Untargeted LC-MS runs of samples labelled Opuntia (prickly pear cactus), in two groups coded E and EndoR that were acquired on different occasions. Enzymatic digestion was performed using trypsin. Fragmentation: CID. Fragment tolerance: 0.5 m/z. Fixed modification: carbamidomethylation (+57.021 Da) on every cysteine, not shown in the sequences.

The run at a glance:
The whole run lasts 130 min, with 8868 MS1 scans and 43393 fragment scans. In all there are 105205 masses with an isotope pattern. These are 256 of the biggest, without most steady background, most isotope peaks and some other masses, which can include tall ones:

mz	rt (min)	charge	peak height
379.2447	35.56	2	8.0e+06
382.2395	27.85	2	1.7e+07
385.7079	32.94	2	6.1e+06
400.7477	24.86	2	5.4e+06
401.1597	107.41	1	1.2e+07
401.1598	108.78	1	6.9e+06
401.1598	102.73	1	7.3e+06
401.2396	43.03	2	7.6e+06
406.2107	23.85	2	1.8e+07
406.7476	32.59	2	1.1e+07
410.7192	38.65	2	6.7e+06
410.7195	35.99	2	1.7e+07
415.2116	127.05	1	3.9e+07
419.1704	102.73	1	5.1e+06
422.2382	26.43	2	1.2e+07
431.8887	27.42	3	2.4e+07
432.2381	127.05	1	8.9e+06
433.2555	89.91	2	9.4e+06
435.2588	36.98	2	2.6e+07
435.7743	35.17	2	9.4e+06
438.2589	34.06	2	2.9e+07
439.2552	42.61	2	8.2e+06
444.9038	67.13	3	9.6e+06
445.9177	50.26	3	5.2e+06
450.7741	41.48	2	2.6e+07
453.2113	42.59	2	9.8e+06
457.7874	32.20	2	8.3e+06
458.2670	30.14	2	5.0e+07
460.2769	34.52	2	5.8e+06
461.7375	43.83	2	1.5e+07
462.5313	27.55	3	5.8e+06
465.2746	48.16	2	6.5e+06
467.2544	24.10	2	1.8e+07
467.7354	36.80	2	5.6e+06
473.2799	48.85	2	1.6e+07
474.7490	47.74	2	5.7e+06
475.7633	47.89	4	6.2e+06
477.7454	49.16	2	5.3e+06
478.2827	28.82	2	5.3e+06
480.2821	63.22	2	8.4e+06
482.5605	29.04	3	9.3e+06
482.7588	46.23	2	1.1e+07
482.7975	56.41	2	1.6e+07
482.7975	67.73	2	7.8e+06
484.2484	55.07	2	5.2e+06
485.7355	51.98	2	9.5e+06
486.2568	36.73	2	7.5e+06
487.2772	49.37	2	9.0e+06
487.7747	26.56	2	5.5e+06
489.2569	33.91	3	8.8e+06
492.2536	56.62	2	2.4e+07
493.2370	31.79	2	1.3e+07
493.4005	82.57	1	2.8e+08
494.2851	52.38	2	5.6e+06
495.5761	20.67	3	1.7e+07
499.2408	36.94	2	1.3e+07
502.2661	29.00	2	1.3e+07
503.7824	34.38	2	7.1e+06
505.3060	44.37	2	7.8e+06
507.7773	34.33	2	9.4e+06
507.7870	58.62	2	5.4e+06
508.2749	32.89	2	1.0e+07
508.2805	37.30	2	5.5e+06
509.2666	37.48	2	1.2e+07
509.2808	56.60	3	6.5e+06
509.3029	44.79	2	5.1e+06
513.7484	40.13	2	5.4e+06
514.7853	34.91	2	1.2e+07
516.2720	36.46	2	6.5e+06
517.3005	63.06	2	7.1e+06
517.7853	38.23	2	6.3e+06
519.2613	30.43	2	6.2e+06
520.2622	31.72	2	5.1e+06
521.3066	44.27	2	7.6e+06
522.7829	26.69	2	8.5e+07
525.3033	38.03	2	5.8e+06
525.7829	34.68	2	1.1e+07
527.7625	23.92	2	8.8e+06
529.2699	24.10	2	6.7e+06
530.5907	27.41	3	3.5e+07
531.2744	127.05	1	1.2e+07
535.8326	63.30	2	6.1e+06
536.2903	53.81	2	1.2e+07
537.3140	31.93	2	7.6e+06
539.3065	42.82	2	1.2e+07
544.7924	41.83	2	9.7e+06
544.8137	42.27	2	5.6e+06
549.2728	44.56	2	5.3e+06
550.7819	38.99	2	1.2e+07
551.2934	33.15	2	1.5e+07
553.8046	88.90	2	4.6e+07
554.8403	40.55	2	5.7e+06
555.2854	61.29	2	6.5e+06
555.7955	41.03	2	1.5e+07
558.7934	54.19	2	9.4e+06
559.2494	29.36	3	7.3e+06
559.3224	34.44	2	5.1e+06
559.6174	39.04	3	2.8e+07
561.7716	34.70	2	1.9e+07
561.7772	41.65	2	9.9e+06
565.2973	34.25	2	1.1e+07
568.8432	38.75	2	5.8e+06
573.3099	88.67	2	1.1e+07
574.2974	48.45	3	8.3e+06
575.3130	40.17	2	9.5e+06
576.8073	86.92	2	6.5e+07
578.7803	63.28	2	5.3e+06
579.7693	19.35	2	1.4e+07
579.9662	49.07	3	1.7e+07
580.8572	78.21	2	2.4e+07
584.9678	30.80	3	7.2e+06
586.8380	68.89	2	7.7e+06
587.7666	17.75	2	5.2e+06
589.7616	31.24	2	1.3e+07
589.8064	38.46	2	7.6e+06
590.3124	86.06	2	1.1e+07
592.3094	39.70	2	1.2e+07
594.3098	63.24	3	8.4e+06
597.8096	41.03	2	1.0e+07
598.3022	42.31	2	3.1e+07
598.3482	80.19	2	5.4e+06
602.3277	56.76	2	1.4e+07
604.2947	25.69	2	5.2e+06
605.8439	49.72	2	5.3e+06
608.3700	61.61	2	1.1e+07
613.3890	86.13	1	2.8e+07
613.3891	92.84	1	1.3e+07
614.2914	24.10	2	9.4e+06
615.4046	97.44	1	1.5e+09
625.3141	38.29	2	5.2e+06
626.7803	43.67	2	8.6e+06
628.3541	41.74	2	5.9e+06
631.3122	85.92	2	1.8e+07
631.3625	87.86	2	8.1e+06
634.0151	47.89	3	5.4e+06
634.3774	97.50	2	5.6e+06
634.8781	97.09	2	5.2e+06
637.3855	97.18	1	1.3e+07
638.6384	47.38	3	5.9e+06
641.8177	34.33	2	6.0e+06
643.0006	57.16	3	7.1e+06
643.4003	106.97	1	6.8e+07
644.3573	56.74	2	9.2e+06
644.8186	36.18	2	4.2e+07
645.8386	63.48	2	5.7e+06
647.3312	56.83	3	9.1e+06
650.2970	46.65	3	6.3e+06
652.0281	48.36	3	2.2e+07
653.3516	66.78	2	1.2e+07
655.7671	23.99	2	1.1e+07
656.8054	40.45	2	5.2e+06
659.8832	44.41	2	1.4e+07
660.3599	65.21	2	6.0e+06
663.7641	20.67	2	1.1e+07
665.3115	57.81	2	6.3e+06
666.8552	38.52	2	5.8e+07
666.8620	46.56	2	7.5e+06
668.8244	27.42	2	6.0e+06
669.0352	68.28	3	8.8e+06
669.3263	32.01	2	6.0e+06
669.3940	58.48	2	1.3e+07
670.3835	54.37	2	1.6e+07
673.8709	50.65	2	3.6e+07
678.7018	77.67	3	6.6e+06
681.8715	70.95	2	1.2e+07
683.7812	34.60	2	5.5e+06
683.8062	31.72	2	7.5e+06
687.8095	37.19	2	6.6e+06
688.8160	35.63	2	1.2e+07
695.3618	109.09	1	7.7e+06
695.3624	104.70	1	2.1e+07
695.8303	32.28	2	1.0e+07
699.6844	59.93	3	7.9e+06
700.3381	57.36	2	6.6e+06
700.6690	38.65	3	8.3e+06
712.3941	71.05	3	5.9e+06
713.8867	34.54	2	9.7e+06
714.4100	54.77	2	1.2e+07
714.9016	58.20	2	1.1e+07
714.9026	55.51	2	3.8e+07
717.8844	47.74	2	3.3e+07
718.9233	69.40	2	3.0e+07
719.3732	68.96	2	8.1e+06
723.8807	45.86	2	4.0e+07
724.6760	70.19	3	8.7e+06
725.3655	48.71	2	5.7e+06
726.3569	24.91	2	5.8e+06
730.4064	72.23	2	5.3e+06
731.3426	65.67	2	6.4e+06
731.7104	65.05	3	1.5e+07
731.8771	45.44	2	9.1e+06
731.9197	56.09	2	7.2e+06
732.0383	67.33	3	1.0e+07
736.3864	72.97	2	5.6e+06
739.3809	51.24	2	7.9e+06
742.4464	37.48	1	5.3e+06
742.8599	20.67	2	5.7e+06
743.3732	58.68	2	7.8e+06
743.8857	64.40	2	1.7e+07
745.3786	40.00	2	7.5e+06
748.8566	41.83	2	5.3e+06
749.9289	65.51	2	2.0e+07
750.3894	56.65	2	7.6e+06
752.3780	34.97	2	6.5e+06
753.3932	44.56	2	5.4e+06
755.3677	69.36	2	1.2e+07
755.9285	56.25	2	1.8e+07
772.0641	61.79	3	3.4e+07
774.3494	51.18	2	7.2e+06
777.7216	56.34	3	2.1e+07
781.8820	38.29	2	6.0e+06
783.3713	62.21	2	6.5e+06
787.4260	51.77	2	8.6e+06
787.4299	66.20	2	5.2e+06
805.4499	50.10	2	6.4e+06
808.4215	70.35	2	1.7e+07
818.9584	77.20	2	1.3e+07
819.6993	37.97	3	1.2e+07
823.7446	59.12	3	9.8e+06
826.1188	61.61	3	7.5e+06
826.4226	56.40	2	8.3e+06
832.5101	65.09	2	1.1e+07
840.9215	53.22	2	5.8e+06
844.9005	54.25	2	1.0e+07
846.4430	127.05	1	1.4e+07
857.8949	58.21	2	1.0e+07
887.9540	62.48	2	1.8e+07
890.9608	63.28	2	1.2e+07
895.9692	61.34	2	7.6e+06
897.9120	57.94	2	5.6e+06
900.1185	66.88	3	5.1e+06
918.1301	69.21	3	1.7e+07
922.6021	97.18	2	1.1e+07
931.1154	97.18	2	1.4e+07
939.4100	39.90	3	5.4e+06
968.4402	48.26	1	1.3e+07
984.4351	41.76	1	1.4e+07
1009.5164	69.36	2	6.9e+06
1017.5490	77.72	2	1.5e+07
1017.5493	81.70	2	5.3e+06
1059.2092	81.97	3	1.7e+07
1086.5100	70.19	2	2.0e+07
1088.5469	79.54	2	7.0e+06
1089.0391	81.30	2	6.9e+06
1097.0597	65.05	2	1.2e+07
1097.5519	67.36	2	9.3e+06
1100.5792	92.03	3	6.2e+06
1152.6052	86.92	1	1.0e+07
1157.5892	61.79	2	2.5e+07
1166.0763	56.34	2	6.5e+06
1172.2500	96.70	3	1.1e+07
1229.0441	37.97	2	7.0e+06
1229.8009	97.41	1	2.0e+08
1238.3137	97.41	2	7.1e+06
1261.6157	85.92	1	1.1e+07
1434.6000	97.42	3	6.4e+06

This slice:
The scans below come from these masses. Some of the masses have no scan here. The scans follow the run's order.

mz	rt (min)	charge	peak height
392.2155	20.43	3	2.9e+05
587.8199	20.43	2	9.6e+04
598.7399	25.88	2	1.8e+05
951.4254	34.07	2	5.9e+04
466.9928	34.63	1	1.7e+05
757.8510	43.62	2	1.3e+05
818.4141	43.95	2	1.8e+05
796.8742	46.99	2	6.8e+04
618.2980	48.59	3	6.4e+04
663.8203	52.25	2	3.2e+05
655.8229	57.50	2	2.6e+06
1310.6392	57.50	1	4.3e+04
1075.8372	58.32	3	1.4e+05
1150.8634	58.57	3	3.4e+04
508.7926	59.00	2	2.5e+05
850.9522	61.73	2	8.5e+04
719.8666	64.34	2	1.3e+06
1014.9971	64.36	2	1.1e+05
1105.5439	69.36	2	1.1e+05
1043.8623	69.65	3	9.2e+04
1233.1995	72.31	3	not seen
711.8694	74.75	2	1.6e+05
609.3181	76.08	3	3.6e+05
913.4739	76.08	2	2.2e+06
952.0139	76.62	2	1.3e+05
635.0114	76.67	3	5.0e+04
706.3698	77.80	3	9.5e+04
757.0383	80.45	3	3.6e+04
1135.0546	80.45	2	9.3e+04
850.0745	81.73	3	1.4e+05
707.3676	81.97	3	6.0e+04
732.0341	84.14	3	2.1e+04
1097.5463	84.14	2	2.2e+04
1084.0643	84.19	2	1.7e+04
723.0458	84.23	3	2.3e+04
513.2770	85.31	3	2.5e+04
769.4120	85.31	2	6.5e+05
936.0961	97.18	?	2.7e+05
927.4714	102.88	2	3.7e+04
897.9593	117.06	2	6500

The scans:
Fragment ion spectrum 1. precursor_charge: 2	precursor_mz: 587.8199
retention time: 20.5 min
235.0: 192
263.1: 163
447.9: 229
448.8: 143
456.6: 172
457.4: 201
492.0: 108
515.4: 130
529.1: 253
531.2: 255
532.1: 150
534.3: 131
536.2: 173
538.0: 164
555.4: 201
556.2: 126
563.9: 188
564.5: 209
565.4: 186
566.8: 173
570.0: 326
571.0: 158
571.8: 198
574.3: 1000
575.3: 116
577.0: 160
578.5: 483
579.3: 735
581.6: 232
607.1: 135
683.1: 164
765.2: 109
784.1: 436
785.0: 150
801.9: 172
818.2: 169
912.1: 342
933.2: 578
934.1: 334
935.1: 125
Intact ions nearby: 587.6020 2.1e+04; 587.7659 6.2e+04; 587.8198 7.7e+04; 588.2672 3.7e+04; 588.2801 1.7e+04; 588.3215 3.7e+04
Fragment assignments:
  447.9 y4
  531.2 y9 2+
  577.0 y5
  578.5 prec-H2O 2+
  818.2 y7
  933.2 y8
  934.1 y8 iso1
Possible peptides:
- LKDQLEETAK (confidence 99%)

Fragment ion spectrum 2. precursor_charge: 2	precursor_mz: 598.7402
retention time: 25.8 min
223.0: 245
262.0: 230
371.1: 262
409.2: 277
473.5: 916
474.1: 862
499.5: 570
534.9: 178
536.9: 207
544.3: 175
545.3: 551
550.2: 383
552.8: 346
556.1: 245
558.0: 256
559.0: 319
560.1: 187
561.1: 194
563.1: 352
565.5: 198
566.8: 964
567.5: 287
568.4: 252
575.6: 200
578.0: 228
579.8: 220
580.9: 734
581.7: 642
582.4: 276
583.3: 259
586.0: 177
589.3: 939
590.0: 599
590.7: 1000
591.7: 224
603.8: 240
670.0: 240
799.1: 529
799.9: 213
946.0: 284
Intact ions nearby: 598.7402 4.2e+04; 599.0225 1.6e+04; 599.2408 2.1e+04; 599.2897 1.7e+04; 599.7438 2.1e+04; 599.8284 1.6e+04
Fragment assignments:
  223.0 a2
  262.0 y2
  409.2 y3
  473.5 y7 2+
  556.1 y4
  589.3 prec-H2O 2+
  670.0 y5
  799.1 y6
  799.9 y6 iso1
  946.0 y7
Possible peptides:
- SYM(+15.99)ENM(+15.99)FSR (confidence 99%)

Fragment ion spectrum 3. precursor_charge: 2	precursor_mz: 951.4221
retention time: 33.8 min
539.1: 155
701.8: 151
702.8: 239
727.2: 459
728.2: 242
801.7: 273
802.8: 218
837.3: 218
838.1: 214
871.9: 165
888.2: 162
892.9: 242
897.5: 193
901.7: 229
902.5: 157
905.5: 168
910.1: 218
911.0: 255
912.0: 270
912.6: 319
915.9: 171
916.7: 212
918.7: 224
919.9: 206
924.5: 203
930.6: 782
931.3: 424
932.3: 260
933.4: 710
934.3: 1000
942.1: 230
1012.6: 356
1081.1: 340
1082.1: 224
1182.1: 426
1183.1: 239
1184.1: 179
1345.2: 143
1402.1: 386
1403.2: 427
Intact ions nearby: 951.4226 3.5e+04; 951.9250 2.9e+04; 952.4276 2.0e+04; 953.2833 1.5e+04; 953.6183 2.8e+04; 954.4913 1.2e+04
Fragment assignments:
  539.1 b6-H2O
  801.7 y15 2+
  837.3 y16 2+
  910.1 y8
  942.1 prec-H2O 2+
  1081.1 y10
  1082.1 y10 iso1
  1182.1 y11
  1183.1 y11 iso1
  1345.2 y12
  1402.1 y13
Possible peptides:
- EVASLGYTGNDEETSSSR (confidence 90%)

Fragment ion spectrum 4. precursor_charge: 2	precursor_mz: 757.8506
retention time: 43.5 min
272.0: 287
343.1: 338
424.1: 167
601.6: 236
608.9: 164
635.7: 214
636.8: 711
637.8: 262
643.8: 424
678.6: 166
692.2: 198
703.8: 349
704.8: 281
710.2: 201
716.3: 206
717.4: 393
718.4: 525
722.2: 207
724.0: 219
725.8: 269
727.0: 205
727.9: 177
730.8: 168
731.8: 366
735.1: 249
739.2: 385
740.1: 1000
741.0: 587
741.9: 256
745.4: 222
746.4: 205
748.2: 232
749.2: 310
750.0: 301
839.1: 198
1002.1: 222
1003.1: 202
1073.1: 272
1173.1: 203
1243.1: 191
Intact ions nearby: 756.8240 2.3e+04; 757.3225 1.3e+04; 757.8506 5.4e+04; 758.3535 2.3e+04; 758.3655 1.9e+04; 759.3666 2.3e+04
Fragment assignments:
  272.0 y2
  343.1 y3
  424.1 b4-H2O
  636.8 y11 2+
  692.2 y6
  839.1 y7
  1002.1 y8
  1073.1 y9
  1243.1 b11
Possible peptides:
- EIAQAYM(+15.99)DSFAPR (confidence 99%)

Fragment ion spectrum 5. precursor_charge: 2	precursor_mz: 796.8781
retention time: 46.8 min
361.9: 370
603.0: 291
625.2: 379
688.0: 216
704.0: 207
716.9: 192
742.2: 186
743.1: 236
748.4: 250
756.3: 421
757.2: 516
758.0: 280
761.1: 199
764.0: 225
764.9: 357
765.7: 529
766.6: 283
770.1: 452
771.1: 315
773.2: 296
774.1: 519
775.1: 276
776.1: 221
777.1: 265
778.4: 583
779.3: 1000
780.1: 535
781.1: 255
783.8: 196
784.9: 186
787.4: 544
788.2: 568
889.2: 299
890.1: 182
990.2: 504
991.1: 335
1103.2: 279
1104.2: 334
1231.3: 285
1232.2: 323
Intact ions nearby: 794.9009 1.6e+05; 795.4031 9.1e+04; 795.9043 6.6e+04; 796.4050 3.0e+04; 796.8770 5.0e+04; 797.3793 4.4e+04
Fragment assignments:
  361.9 b3
  603.0 b5
  704.0 b6
  774.1 y6
  775.1 y6 iso1
  787.4 prec-H2O 2+
  889.2 y7
  890.1 y7 iso1
  990.2 y8
  991.1 y8 iso1
  1103.2 y9
  1231.3 y10
Possible peptides:
- M(+15.99)DVQLTDEELVER (confidence 90%)

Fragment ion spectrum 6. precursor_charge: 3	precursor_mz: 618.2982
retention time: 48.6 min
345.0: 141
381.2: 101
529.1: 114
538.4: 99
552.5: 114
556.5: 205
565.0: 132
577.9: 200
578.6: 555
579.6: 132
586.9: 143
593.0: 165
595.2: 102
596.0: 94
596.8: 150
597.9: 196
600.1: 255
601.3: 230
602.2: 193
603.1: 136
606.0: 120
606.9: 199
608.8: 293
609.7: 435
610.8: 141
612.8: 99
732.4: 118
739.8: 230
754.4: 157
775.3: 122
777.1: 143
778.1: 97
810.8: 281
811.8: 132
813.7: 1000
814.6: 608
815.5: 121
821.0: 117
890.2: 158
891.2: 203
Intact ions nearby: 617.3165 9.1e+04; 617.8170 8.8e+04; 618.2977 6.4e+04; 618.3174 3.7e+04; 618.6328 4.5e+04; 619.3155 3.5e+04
Fragment assignments: nothing assigned
Possible peptides: no peptide assigned

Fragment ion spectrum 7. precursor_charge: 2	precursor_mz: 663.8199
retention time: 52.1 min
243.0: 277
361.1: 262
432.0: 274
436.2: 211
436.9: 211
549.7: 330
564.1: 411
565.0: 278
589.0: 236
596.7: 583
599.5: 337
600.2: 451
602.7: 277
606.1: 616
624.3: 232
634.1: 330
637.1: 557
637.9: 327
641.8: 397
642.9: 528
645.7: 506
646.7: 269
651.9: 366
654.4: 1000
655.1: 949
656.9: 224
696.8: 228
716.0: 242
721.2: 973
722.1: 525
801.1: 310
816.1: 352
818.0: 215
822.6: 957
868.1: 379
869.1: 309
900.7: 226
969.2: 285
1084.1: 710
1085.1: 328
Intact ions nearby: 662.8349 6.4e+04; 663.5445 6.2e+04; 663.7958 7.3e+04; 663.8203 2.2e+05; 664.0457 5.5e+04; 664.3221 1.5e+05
Fragment assignments:
  243.0 b2
  361.1 y3
  432.0 y4
  606.1 b5
  634.1 y5
  654.4 prec-H2O 2+
  721.2 y6
  722.1 y6 iso1
  868.1 y7
  969.2 y8
  1084.1 y9
  1085.1 y9 iso1
Possible peptides:
- IEDTFSW(+15.99)ASVR (confidence 90%)

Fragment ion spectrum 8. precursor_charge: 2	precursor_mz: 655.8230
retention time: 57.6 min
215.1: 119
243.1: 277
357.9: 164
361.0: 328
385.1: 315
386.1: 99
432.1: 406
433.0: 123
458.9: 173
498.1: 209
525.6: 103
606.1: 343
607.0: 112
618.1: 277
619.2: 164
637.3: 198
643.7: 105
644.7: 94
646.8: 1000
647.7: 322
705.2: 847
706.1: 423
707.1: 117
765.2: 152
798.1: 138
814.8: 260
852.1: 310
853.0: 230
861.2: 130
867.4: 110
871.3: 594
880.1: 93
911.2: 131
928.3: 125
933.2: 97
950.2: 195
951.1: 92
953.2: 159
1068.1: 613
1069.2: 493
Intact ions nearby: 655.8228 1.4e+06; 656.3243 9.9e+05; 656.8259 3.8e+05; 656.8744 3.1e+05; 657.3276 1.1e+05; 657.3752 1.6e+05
Against scan 7, the neutral mass is about 15.99 Da lighter. Recurring here: scan 7's b2, b5, y3 and y4. Moved by the same mass: scan 7's y5 to 618.1, y6 to 705.2, y7 to 852.1, y8 to 953.2, y9 to 1068.1.
Fragment assignments:
  215.1 a2
  243.1 b2
  357.9 b3
  361.0 y3
  432.1 y4
  433.0 y4 iso1
  458.9 b4
  525.6 y9-H2O 2+
  606.1 b5
  607.0 b5 iso1
  618.1 y5
  646.8 prec-H2O 2+
  705.2 y6
  706.1 y6 iso1
  852.1 y7
  861.2 b7-H2O
  950.2 b8
  951.1 b8 iso1
  953.2 y8
  1068.1 y9
  1069.2 y9 iso1
Possible peptides:
- IEDTFSWASVR (confidence 99%)

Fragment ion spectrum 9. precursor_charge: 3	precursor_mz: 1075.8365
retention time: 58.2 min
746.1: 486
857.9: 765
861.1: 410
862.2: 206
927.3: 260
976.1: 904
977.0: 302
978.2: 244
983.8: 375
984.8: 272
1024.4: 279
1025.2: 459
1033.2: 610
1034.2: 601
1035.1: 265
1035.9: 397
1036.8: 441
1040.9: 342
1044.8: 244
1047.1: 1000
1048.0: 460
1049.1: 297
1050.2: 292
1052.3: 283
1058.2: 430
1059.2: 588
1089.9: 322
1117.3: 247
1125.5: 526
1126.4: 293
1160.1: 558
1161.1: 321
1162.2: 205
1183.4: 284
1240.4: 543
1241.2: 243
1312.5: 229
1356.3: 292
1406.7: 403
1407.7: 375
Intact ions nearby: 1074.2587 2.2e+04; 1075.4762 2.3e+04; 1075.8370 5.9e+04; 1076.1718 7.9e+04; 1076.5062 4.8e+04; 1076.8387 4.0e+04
Fragment assignments:
  746.1 y7
  861.1 y8
  862.2 y8 iso1
  927.3 b17 2+
  976.1 y9
  977.0 y9 iso1
  983.8 b18 2+
  1024.4 b19-H2O 2+
  1033.2 b19 2+
  1047.1 y10
  1048.0 y10 iso1
  1089.9 b20 2+
  1125.5 b21 2+
  1160.1 y11
  1161.1 y11 iso1
  1183.4 b22 2+
  1240.4 b23 2+
  1312.5 y24 2+
  1356.3 y25 2+
  1406.7 y26 2+
Possible peptides:
- NEAVTSPNQDGHINNYVLVLADDPDSDNAK (confidence 90%)

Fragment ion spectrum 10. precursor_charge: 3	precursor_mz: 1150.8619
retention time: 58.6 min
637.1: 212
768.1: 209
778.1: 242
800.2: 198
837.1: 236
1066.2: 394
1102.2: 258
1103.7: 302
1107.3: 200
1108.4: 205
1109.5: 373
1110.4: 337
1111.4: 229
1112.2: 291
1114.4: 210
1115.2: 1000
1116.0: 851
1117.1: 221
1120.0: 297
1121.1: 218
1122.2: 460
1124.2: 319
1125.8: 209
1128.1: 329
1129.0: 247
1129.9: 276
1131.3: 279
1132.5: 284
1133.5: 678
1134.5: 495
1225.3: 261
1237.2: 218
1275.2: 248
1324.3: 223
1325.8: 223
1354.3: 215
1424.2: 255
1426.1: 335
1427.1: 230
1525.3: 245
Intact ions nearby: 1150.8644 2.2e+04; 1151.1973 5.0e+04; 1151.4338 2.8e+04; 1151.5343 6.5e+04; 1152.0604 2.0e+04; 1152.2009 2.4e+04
Fragment assignments: nothing assigned
Possible peptides: unknown

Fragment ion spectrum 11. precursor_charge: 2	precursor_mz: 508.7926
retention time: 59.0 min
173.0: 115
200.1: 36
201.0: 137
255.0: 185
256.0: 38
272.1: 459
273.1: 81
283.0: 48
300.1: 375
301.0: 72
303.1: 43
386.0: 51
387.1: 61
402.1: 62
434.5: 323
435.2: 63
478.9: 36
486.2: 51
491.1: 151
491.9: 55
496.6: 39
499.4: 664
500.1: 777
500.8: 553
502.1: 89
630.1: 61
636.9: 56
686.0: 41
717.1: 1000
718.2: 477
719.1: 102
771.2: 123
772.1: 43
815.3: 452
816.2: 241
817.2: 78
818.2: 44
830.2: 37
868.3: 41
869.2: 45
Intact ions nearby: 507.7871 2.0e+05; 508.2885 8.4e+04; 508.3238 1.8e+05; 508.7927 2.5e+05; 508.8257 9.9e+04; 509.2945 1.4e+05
Fragment assignments:
  272.1 a2
  300.1 b2
  303.1 y3
  387.1 b3
  402.1 y4
  499.4 prec-H2O 2+
  630.1 y6
  717.1 y7
  718.2 y7 iso1
  771.2 b7
  772.1 b7 iso1
  830.2 y8
Possible peptides:
- WLSLDVGVK (confidence 99%)

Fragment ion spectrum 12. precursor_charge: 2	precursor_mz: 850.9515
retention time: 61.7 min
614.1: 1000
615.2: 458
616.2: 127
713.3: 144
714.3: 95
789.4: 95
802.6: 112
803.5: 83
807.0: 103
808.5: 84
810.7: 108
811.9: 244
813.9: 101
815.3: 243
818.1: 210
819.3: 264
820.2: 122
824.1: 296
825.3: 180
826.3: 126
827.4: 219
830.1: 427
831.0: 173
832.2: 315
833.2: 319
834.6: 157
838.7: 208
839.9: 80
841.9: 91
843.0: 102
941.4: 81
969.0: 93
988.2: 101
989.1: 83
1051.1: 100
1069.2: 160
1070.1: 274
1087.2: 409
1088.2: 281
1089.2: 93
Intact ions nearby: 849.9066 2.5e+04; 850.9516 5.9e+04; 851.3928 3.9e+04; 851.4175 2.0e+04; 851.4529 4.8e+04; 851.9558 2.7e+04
Fragment assignments:
  614.1 y6
  615.2 y6 iso1
  713.3 y7
  815.3 y15 2+
  841.9 prec-H2O 2+
  941.4 y9
  988.2 b9
  1069.2 b10-H2O
  1087.2 b10
  1088.2 b10 iso1
Possible peptides:
- ASTLEEEDLVPSALVK (confidence 60%)

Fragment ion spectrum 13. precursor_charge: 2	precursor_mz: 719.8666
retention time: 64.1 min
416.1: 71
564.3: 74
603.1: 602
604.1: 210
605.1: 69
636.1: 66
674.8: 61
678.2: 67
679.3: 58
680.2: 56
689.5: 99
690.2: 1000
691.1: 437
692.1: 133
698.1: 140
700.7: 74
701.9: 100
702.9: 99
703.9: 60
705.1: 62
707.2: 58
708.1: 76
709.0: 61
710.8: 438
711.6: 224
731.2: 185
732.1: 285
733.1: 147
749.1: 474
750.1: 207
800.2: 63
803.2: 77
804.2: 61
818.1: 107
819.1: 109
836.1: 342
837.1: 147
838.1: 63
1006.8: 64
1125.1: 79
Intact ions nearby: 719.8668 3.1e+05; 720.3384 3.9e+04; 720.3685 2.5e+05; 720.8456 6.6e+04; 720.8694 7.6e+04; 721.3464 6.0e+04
Fragment assignments: nothing assigned
Possible peptides: no peptide assigned

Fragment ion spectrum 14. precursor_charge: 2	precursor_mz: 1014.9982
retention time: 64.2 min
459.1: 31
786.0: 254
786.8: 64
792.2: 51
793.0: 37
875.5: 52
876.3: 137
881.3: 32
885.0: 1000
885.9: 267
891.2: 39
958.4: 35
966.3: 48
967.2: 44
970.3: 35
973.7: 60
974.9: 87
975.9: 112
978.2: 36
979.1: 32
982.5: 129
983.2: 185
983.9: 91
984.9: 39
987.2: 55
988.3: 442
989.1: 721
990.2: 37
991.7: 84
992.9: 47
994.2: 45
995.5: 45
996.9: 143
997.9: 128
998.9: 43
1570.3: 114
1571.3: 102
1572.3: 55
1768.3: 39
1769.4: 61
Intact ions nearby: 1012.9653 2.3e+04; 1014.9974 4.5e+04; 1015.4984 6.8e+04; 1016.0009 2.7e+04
Fragment assignments:
  459.1 b4
  786.0 y13 2+
  792.2 y6
  876.3 y15-H2O 2+ or y15-NH3 2+
  885.0 y15 2+
  891.2 y7
  1570.3 y13
  1571.3 y13 iso1
Possible peptides:
- LM(+15.99)PTPQGSFYVQNDIFR (confidence 40%)

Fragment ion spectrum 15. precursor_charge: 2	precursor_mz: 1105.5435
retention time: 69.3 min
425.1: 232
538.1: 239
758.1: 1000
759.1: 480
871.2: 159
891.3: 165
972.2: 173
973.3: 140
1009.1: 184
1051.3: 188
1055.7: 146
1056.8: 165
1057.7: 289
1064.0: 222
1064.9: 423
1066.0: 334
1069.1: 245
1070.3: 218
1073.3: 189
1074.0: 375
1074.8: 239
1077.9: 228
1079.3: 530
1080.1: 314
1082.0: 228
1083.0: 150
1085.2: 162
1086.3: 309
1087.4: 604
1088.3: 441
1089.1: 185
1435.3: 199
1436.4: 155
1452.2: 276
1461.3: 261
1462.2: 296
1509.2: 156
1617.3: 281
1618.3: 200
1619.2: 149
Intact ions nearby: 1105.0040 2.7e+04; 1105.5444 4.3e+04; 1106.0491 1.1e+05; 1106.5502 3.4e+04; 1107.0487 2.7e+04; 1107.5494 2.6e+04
Fragment assignments:
  425.1 y3
  538.1 y4
  758.1 y6
  759.1 y6 iso1
  871.2 y7
  972.2 y8
  1069.1 y9-NH3
  1086.3 y9
  1435.3 b14-NH3
  1436.4 b14-NH3 iso1
  1461.3 y12
  1462.2 y12 iso1
Possible peptides:
- LSSAAYGVDM(+15.99)LNTIGYIYSR (confidence 90%)

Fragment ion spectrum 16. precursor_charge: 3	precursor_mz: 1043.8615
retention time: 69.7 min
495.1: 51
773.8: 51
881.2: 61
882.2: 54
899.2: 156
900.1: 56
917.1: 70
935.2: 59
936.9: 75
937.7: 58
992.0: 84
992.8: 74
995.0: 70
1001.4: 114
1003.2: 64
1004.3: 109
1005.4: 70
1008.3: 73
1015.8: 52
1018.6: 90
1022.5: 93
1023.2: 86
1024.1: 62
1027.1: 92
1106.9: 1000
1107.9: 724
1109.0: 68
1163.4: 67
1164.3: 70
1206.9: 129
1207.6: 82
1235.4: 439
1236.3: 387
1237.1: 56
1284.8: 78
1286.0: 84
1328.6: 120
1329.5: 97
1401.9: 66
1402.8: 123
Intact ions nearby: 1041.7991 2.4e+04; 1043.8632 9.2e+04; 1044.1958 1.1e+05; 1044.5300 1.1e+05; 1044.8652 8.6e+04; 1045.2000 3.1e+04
Fragment assignments:
  773.8 y14 2+
  935.2 y27 3+
  936.9 y18 2+
  992.0 y19-H2O 2+
  1001.4 y19 2+
  1022.5 b21 2+
  1106.9 y21 2+
  1206.9 y23 2+
  1235.4 y24 2+
  1328.6 y26 2+
Possible peptides:
- IGGVFSVGSIPDQPTGAPIHLATSVM(+15.99)GADYR (confidence 90%)

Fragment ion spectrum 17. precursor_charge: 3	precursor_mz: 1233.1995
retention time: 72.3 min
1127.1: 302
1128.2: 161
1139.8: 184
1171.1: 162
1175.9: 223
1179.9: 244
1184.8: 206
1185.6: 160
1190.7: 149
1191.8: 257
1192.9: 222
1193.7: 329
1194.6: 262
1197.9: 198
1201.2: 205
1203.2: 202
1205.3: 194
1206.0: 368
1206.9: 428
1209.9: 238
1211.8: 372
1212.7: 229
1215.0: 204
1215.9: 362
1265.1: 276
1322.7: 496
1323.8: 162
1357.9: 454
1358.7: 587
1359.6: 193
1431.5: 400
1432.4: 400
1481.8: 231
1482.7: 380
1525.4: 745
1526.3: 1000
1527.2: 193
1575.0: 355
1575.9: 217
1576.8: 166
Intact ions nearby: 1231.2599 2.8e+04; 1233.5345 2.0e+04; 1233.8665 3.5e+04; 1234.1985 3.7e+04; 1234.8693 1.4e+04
Fragment assignments:
  1127.1 y20 2+
  1191.8 y21 2+
  1265.1 y22 2+
  1322.7 y23 2+
  1357.9 y24 2+
  1431.5 y25 2+
Possible peptides:
- ATGATM(+15.99)VSTFADM(+15.99)EGEETFDSSFLGHADEVVEER (confidence 90%)

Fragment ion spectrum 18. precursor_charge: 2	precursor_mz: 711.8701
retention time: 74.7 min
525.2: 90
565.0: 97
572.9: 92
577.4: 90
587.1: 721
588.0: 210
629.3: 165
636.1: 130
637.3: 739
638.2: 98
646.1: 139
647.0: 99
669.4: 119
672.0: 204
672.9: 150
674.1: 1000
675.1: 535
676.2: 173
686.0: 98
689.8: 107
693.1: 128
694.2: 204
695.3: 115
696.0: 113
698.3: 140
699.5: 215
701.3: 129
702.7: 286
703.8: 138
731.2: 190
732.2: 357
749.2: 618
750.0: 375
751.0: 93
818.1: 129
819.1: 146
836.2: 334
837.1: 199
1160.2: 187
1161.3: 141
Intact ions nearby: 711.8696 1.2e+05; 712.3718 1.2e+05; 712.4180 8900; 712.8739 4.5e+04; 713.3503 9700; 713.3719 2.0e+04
Fragment assignments:
  565.0 b5
  587.1 y5
  588.0 y5 iso1
  636.1 b6
  674.1 y6
  675.1 y6 iso1
  702.7 prec-H2O 2+
  731.2 b7-H2O
  732.2 b7-NH3
  749.2 b7
  750.0 b7 iso1
  818.1 b8-H2O
  836.2 b8
  837.1 b8 iso1
Possible peptides:
- TSVYNALSPQVLM (confidence 70%)

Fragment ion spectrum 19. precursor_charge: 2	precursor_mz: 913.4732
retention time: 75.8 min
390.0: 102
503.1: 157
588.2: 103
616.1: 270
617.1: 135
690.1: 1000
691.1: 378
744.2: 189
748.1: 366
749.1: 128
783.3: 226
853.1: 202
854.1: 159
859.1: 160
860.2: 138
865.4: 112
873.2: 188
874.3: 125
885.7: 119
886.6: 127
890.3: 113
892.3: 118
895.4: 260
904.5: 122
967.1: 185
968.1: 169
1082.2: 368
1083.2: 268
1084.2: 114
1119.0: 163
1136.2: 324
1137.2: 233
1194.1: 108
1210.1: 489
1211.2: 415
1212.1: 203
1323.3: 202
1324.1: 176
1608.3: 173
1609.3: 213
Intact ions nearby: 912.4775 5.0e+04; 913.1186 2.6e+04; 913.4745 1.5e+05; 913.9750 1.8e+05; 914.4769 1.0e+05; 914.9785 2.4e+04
Fragment assignments:
  390.0 b3
  503.1 b4
  588.2 a5
  616.1 b5
  617.1 b5 iso1
  690.1 y6
  691.1 y6 iso1
  744.2 b6
  783.3 y13 2+
  853.1 y7
  859.1 b7
  904.5 prec-H2O 2+
  967.1 y8
  1082.2 y9
  1083.2 y9 iso1
  1136.2 b9
  1137.2 b9 iso1
  1210.1 y10
  1211.2 y10 iso1
  1323.3 y11
  1324.1 y11 iso1
Possible peptides:
- FLELLQDNYPEFVAK (confidence 99%)

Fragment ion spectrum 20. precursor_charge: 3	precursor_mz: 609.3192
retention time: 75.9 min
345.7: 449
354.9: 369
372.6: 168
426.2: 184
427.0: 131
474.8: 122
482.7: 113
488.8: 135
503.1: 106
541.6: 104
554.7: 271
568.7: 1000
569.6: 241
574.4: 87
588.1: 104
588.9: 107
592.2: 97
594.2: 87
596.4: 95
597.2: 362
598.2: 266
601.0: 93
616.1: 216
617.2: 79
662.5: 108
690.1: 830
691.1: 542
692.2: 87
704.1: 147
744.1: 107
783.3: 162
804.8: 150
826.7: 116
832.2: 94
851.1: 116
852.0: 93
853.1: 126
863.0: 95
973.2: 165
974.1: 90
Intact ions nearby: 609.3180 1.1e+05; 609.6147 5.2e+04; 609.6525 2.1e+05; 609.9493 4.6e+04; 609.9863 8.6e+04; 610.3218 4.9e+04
Same neutral mass as scan 19, at another charge and at about the same time. The peaks in common include scan 19's b4, b5, b6, y6, y7 and y13 2+.
Fragment assignments:
  345.7 y6 2+
  503.1 b4
  541.6 y9 2+
  568.7 b9 2+
  616.1 b5
  662.5 y11 2+
  690.1 y6
  744.1 b6
  783.3 y13 2+
  804.8 b13 2+
  853.1 y7
  973.2 b8
  974.1 b8 iso1
Possible peptides:
- FLELLQDNYPEFVAK (confidence 90%)

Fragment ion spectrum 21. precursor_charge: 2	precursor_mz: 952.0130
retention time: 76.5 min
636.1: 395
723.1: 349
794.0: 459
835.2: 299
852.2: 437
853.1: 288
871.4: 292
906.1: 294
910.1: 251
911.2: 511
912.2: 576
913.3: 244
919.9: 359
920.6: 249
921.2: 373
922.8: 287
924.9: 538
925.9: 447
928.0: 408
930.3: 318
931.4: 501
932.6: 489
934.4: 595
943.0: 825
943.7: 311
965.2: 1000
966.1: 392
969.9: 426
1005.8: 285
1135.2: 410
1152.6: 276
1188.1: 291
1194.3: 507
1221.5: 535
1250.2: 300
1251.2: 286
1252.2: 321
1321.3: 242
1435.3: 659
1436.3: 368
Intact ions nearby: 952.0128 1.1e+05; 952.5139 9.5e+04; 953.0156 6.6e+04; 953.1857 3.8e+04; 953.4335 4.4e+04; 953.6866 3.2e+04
Fragment assignments:
  636.1 y6
  723.1 y7
  835.2 y8-NH3
  852.2 y8
  853.1 y8 iso1
  943.0 prec-H2O 2+
  965.2 y9
  966.1 y9 iso1
  1135.2 y11
  1321.3 y13
  1435.3 y14
  1436.3 y14 iso1
Possible peptides:
- QLLINADGIIESTFSPGK (confidence 90%)

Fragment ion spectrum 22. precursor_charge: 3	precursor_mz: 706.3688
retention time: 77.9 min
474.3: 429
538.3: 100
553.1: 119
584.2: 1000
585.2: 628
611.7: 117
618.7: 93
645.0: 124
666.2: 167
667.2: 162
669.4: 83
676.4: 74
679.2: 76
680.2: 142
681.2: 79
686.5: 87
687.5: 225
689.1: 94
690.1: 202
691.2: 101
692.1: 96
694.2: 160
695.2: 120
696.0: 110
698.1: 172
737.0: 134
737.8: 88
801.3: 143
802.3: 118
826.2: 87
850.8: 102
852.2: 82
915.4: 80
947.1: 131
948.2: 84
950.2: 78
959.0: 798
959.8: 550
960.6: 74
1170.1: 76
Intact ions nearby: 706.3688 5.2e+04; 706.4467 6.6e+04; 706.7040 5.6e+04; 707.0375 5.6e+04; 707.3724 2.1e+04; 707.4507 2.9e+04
Fragment assignments:
  474.3 y9 2+
  538.3 y10 2+
  553.1 y5
  611.7 y11 2+
  645.0 b6
  666.2 y6
  737.0 y13 2+ or y7
  801.3 y14 2+
  826.2 b15 2+
  850.8 y15 2+
  915.4 y16 2+
  947.1 y9
  948.2 y9 iso1
  959.0 y17 2+
  1170.1 b10
Possible peptides:
- SISEVESYFKPLALSFGSR (confidence 99%)

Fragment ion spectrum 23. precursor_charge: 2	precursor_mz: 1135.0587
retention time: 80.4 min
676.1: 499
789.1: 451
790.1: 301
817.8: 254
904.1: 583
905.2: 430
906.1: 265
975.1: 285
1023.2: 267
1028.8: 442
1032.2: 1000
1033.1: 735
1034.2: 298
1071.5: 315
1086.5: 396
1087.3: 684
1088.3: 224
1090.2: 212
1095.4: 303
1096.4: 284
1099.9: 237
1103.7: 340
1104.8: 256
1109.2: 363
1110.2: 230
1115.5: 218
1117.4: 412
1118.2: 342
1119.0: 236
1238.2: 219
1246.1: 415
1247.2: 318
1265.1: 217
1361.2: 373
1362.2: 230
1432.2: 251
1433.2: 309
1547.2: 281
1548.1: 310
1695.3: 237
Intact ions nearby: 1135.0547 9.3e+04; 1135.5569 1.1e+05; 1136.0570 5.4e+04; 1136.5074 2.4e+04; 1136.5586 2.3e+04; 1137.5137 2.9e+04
Fragment assignments:
  676.1 y6
  789.1 y7
  904.1 y8
  905.2 y8 iso1
  975.1 y9
  1023.2 b10
  1028.8 y20 2+
  1032.2 y10
  1033.1 y10 iso1
  1246.1 y12
  1247.2 y12 iso1
  1361.2 y13
  1362.2 y13 iso1
  1432.2 y14
  1547.2 y15
  1548.1 y15 iso1
Possible peptides:
- LVGASFFDADLTGADLSDADLR (confidence 99%)

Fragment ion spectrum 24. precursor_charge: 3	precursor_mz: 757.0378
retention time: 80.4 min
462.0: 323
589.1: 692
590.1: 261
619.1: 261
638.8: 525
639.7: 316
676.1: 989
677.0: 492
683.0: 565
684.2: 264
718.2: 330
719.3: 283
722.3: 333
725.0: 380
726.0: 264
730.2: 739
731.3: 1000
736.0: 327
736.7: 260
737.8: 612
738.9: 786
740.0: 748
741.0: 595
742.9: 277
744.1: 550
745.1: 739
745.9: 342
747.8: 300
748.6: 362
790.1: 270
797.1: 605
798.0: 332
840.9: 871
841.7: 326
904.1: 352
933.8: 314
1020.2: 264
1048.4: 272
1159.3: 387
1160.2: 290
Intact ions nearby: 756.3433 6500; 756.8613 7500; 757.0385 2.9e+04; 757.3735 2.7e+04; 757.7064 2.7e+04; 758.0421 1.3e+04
Fragment assignments:
  589.1 y5
  590.1 y5 iso1
  619.1 b12 2+
  638.8 b13-H2O 2+
  676.1 y6
  677.0 y6 iso1
  683.0 b14 2+
  722.3 b7
  797.1 b16 2+
  840.9 b17 2+
  904.1 y8
  933.8 b19 2+
  1020.2 y20-H2O 2+ or y20-NH3 2+
  1048.4 b21 2+
Possible peptides:
- LVGASFFDADLTGADLSDADLR (confidence 60%)

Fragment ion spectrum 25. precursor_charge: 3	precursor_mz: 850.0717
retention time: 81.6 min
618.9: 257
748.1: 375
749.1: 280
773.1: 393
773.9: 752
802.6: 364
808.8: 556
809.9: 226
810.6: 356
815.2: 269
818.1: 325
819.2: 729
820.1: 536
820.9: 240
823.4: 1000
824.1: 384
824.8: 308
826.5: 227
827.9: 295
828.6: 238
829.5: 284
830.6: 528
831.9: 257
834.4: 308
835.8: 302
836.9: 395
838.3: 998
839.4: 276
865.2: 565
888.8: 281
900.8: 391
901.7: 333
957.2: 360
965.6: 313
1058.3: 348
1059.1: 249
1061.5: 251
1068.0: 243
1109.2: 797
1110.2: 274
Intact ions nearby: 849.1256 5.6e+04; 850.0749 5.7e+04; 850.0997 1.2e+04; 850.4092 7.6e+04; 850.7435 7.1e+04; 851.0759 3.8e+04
Fragment assignments:
  808.8 b16 2+
  819.2 y7
  888.8 y17 2+
  900.8 b18 2+
  965.6 b19 2+
  1061.5 y20 2+
  1109.2 b21 2+
Possible peptides:
- AIELDTESDGSEVQAALAEWTGQK (confidence 60%)

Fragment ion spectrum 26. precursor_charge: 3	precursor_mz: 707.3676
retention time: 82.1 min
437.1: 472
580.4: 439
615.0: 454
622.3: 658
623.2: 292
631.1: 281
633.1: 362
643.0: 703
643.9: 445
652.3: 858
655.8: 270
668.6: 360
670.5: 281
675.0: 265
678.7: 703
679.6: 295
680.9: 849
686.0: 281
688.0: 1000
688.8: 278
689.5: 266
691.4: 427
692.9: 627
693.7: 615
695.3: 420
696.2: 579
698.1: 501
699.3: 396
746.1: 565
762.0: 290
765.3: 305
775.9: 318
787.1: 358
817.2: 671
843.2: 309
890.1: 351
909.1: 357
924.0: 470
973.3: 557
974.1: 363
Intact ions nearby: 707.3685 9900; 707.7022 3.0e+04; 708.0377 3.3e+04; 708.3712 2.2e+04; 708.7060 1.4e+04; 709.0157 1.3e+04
Fragment assignments:
  631.1 y5
  652.3 b12 2+
  675.0 b6-H2O
  688.0 b13 2+
  746.1 y6
  762.0 y14-H2O 2+
  817.2 y7
  924.0 b17 2+
  973.3 b18 2+
Possible peptides:
- LSYSEIAAQLNLADEDLVR (confidence 90%)

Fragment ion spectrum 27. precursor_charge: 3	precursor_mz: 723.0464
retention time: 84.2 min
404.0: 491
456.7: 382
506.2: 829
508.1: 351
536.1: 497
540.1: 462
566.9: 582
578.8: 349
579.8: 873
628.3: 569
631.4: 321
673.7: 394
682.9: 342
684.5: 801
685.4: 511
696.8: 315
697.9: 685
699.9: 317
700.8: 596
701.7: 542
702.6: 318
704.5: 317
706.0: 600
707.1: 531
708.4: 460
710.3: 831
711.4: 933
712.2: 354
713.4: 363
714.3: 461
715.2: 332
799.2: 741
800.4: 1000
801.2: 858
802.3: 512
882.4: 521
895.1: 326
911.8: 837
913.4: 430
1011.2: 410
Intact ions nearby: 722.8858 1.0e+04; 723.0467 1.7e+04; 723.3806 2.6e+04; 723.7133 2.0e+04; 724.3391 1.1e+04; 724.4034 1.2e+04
Fragment assignments:
  404.0 y4
  566.9 y5
  578.8 y11 2+
  579.8 b10 2+
  628.3 y12 2+
  684.5 y13 2+
  799.2 b7
  882.4 b16 2+ or y17 2+
  895.1 y9
Possible peptides:
- YQLPVVVIVFNN(+0.98)GGVYGGDR (confidence 70%)

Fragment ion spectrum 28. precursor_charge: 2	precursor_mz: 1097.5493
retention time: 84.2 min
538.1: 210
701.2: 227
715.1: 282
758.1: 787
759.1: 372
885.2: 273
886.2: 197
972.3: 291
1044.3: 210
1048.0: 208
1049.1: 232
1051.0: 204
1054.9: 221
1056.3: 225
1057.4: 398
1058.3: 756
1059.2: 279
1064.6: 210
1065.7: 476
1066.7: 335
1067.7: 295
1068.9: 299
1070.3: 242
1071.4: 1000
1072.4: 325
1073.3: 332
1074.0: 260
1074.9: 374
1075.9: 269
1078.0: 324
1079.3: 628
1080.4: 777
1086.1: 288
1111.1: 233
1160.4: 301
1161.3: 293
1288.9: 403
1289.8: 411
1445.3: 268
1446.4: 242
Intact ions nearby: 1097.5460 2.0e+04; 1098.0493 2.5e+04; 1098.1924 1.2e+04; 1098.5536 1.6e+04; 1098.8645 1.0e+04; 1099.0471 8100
Compared with scan 15, this peptide measures about 15.99 Da lighter. Shared peaks include that scan's y4, y6 and y8. Moved by the same mass: that scan's y12 to 1445.3.
Fragment assignments:
  538.1 y4
  701.2 y5
  758.1 y6
  759.1 y6 iso1
  972.3 y8
  1445.3 y12
  1446.4 y12 iso1
Possible peptides:
- LSSAAYGVDMLNTIGYIYSR (confidence 90%)

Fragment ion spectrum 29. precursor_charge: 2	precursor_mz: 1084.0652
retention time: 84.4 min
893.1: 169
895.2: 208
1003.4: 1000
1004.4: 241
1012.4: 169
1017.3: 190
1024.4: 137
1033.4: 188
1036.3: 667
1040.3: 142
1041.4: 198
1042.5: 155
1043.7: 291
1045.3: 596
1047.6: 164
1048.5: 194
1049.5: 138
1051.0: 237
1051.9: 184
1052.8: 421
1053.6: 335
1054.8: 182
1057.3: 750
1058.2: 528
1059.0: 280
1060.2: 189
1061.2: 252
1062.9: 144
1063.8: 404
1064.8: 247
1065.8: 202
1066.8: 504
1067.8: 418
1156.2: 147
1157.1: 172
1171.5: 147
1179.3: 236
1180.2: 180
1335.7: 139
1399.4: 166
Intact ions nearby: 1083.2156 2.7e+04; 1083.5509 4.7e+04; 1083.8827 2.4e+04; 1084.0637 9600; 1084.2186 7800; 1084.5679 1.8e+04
Fragment assignments: nothing assigned
Possible peptides: no reliable match

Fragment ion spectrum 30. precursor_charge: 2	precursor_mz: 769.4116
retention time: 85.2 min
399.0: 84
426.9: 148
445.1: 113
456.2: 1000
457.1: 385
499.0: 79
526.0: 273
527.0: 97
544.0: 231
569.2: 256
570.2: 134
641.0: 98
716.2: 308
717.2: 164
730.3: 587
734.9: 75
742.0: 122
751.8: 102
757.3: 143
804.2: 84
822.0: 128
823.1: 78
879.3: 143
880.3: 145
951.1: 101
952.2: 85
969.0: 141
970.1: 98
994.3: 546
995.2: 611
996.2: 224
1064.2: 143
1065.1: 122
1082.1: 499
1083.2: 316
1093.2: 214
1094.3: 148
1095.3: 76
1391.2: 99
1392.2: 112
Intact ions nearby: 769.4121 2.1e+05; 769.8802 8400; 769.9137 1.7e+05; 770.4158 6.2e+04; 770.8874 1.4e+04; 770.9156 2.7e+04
Fragment assignments:
  426.9 b4-H2O
  445.1 b4
  456.2 y4
  457.1 y4 iso1
  526.0 b5-H2O
  527.0 b5-H2O iso1
  544.0 b5
  569.2 y5
  641.0 b6-H2O
  716.2 y6
  717.2 y6 iso1
  804.2 b7-H2O
  822.0 b7
  823.1 b7 iso1
  879.3 y7
  951.1 b8-H2O
  969.0 b8
  970.1 b8 iso1
  994.3 y8
  1064.2 b9-H2O
  1065.1 b9-H2O iso1
  1082.1 b9
  1083.2 b9 iso1
  1093.2 y9
  1094.3 y9 iso1
Possible peptides:
- ESDLVDYFIPLVK (confidence 99%)

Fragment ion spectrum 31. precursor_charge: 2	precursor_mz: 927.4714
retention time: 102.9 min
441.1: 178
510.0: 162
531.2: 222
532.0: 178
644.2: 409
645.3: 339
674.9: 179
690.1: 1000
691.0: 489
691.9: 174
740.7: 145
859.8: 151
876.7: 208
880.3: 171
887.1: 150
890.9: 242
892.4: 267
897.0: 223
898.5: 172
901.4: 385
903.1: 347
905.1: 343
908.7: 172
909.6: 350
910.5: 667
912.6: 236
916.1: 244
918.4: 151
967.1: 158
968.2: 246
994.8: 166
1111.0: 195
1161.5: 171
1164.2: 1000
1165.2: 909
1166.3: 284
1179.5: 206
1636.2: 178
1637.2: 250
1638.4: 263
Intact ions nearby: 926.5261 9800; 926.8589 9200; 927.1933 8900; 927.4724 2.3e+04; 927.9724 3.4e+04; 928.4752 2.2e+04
Fragment assignments: nothing assigned
Possible peptides: unassigned

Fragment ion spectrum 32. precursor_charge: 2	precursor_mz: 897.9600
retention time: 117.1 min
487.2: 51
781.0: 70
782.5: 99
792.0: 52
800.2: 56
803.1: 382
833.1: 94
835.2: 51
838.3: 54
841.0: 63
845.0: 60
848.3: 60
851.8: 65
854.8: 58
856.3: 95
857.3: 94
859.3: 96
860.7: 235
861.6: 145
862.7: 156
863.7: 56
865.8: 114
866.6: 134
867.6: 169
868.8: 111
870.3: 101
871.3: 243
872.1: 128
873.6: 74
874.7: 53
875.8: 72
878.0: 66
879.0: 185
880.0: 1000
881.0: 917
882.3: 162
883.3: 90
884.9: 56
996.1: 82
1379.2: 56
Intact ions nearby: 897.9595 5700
Fragment assignments:
  487.2 y5
  856.3 y10
  860.7 y18-H2O 2+
  882.3 b8
  883.3 b8 iso1
Possible peptides:
- GQPEPCRGGAAGVAAIGAR (confidence 35%)

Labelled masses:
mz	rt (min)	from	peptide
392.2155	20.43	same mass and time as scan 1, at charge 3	LKDQLEETAK
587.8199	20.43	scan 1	LKDQLEETAK
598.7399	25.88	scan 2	SYM(+15.99)ENM(+15.99)FSR
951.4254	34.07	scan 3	EVASLGYTGNDEETSSSR
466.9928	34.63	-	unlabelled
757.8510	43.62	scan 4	EIAQAYM(+15.99)DSFAPR
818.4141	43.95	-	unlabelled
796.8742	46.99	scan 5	M(+15.99)DVQLTDEELVER
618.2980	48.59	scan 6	unlabelled
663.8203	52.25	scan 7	IEDTFSW(+15.99)ASVR
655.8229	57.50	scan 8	IEDTFSWASVR
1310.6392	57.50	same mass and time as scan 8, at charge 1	IEDTFSWASVR
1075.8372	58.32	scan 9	NEAVTSPNQDGHINNYVLVLADDPDSDNAK
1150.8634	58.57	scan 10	unlabelled
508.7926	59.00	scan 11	WLSLDVGVK
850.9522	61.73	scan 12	ASTLEEEDLVPSALVK (uncertain)
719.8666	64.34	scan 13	unlabelled
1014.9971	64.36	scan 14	LM(+15.99)PTPQGSFYVQNDIFR (only a guess)
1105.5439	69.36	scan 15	LSSAAYGVDM(+15.99)LNTIGYIYSR
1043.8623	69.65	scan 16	IGGVFSVGSIPDQPTGAPIHLATSVM(+15.99)GADYR
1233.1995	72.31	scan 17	ATGATM(+15.99)VSTFADM(+15.99)EGEETFDSSFLGHADEVVEER
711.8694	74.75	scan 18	TSVYNALSPQVLM (uncertain)
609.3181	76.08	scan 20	FLELLQDNYPEFVAK
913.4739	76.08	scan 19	FLELLQDNYPEFVAK
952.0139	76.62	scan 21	QLLINADGIIESTFSPGK
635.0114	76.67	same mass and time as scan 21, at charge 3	QLLINADGIIESTFSPGK
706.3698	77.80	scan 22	SISEVESYFKPLALSFGSR
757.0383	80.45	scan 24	LVGASFFDADLTGADLSDADLR (uncertain)
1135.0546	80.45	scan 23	LVGASFFDADLTGADLSDADLR
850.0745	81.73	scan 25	AIELDTESDGSEVQAALAEWTGQK (uncertain)
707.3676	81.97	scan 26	LSYSEIAAQLNLADEDLVR
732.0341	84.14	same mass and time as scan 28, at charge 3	LSSAAYGVDMLNTIGYIYSR
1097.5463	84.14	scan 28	LSSAAYGVDMLNTIGYIYSR
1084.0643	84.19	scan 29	unlabelled
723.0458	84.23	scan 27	YQLPVVVIVFNN(+0.98)GGVYGGDR (uncertain)
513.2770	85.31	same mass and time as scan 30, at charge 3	ESDLVDYFIPLVK
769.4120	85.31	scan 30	ESDLVDYFIPLVK
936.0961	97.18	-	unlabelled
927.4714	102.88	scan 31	unlabelled
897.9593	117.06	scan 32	GQPEPCRGGAAGVAAIGAR (only a guess)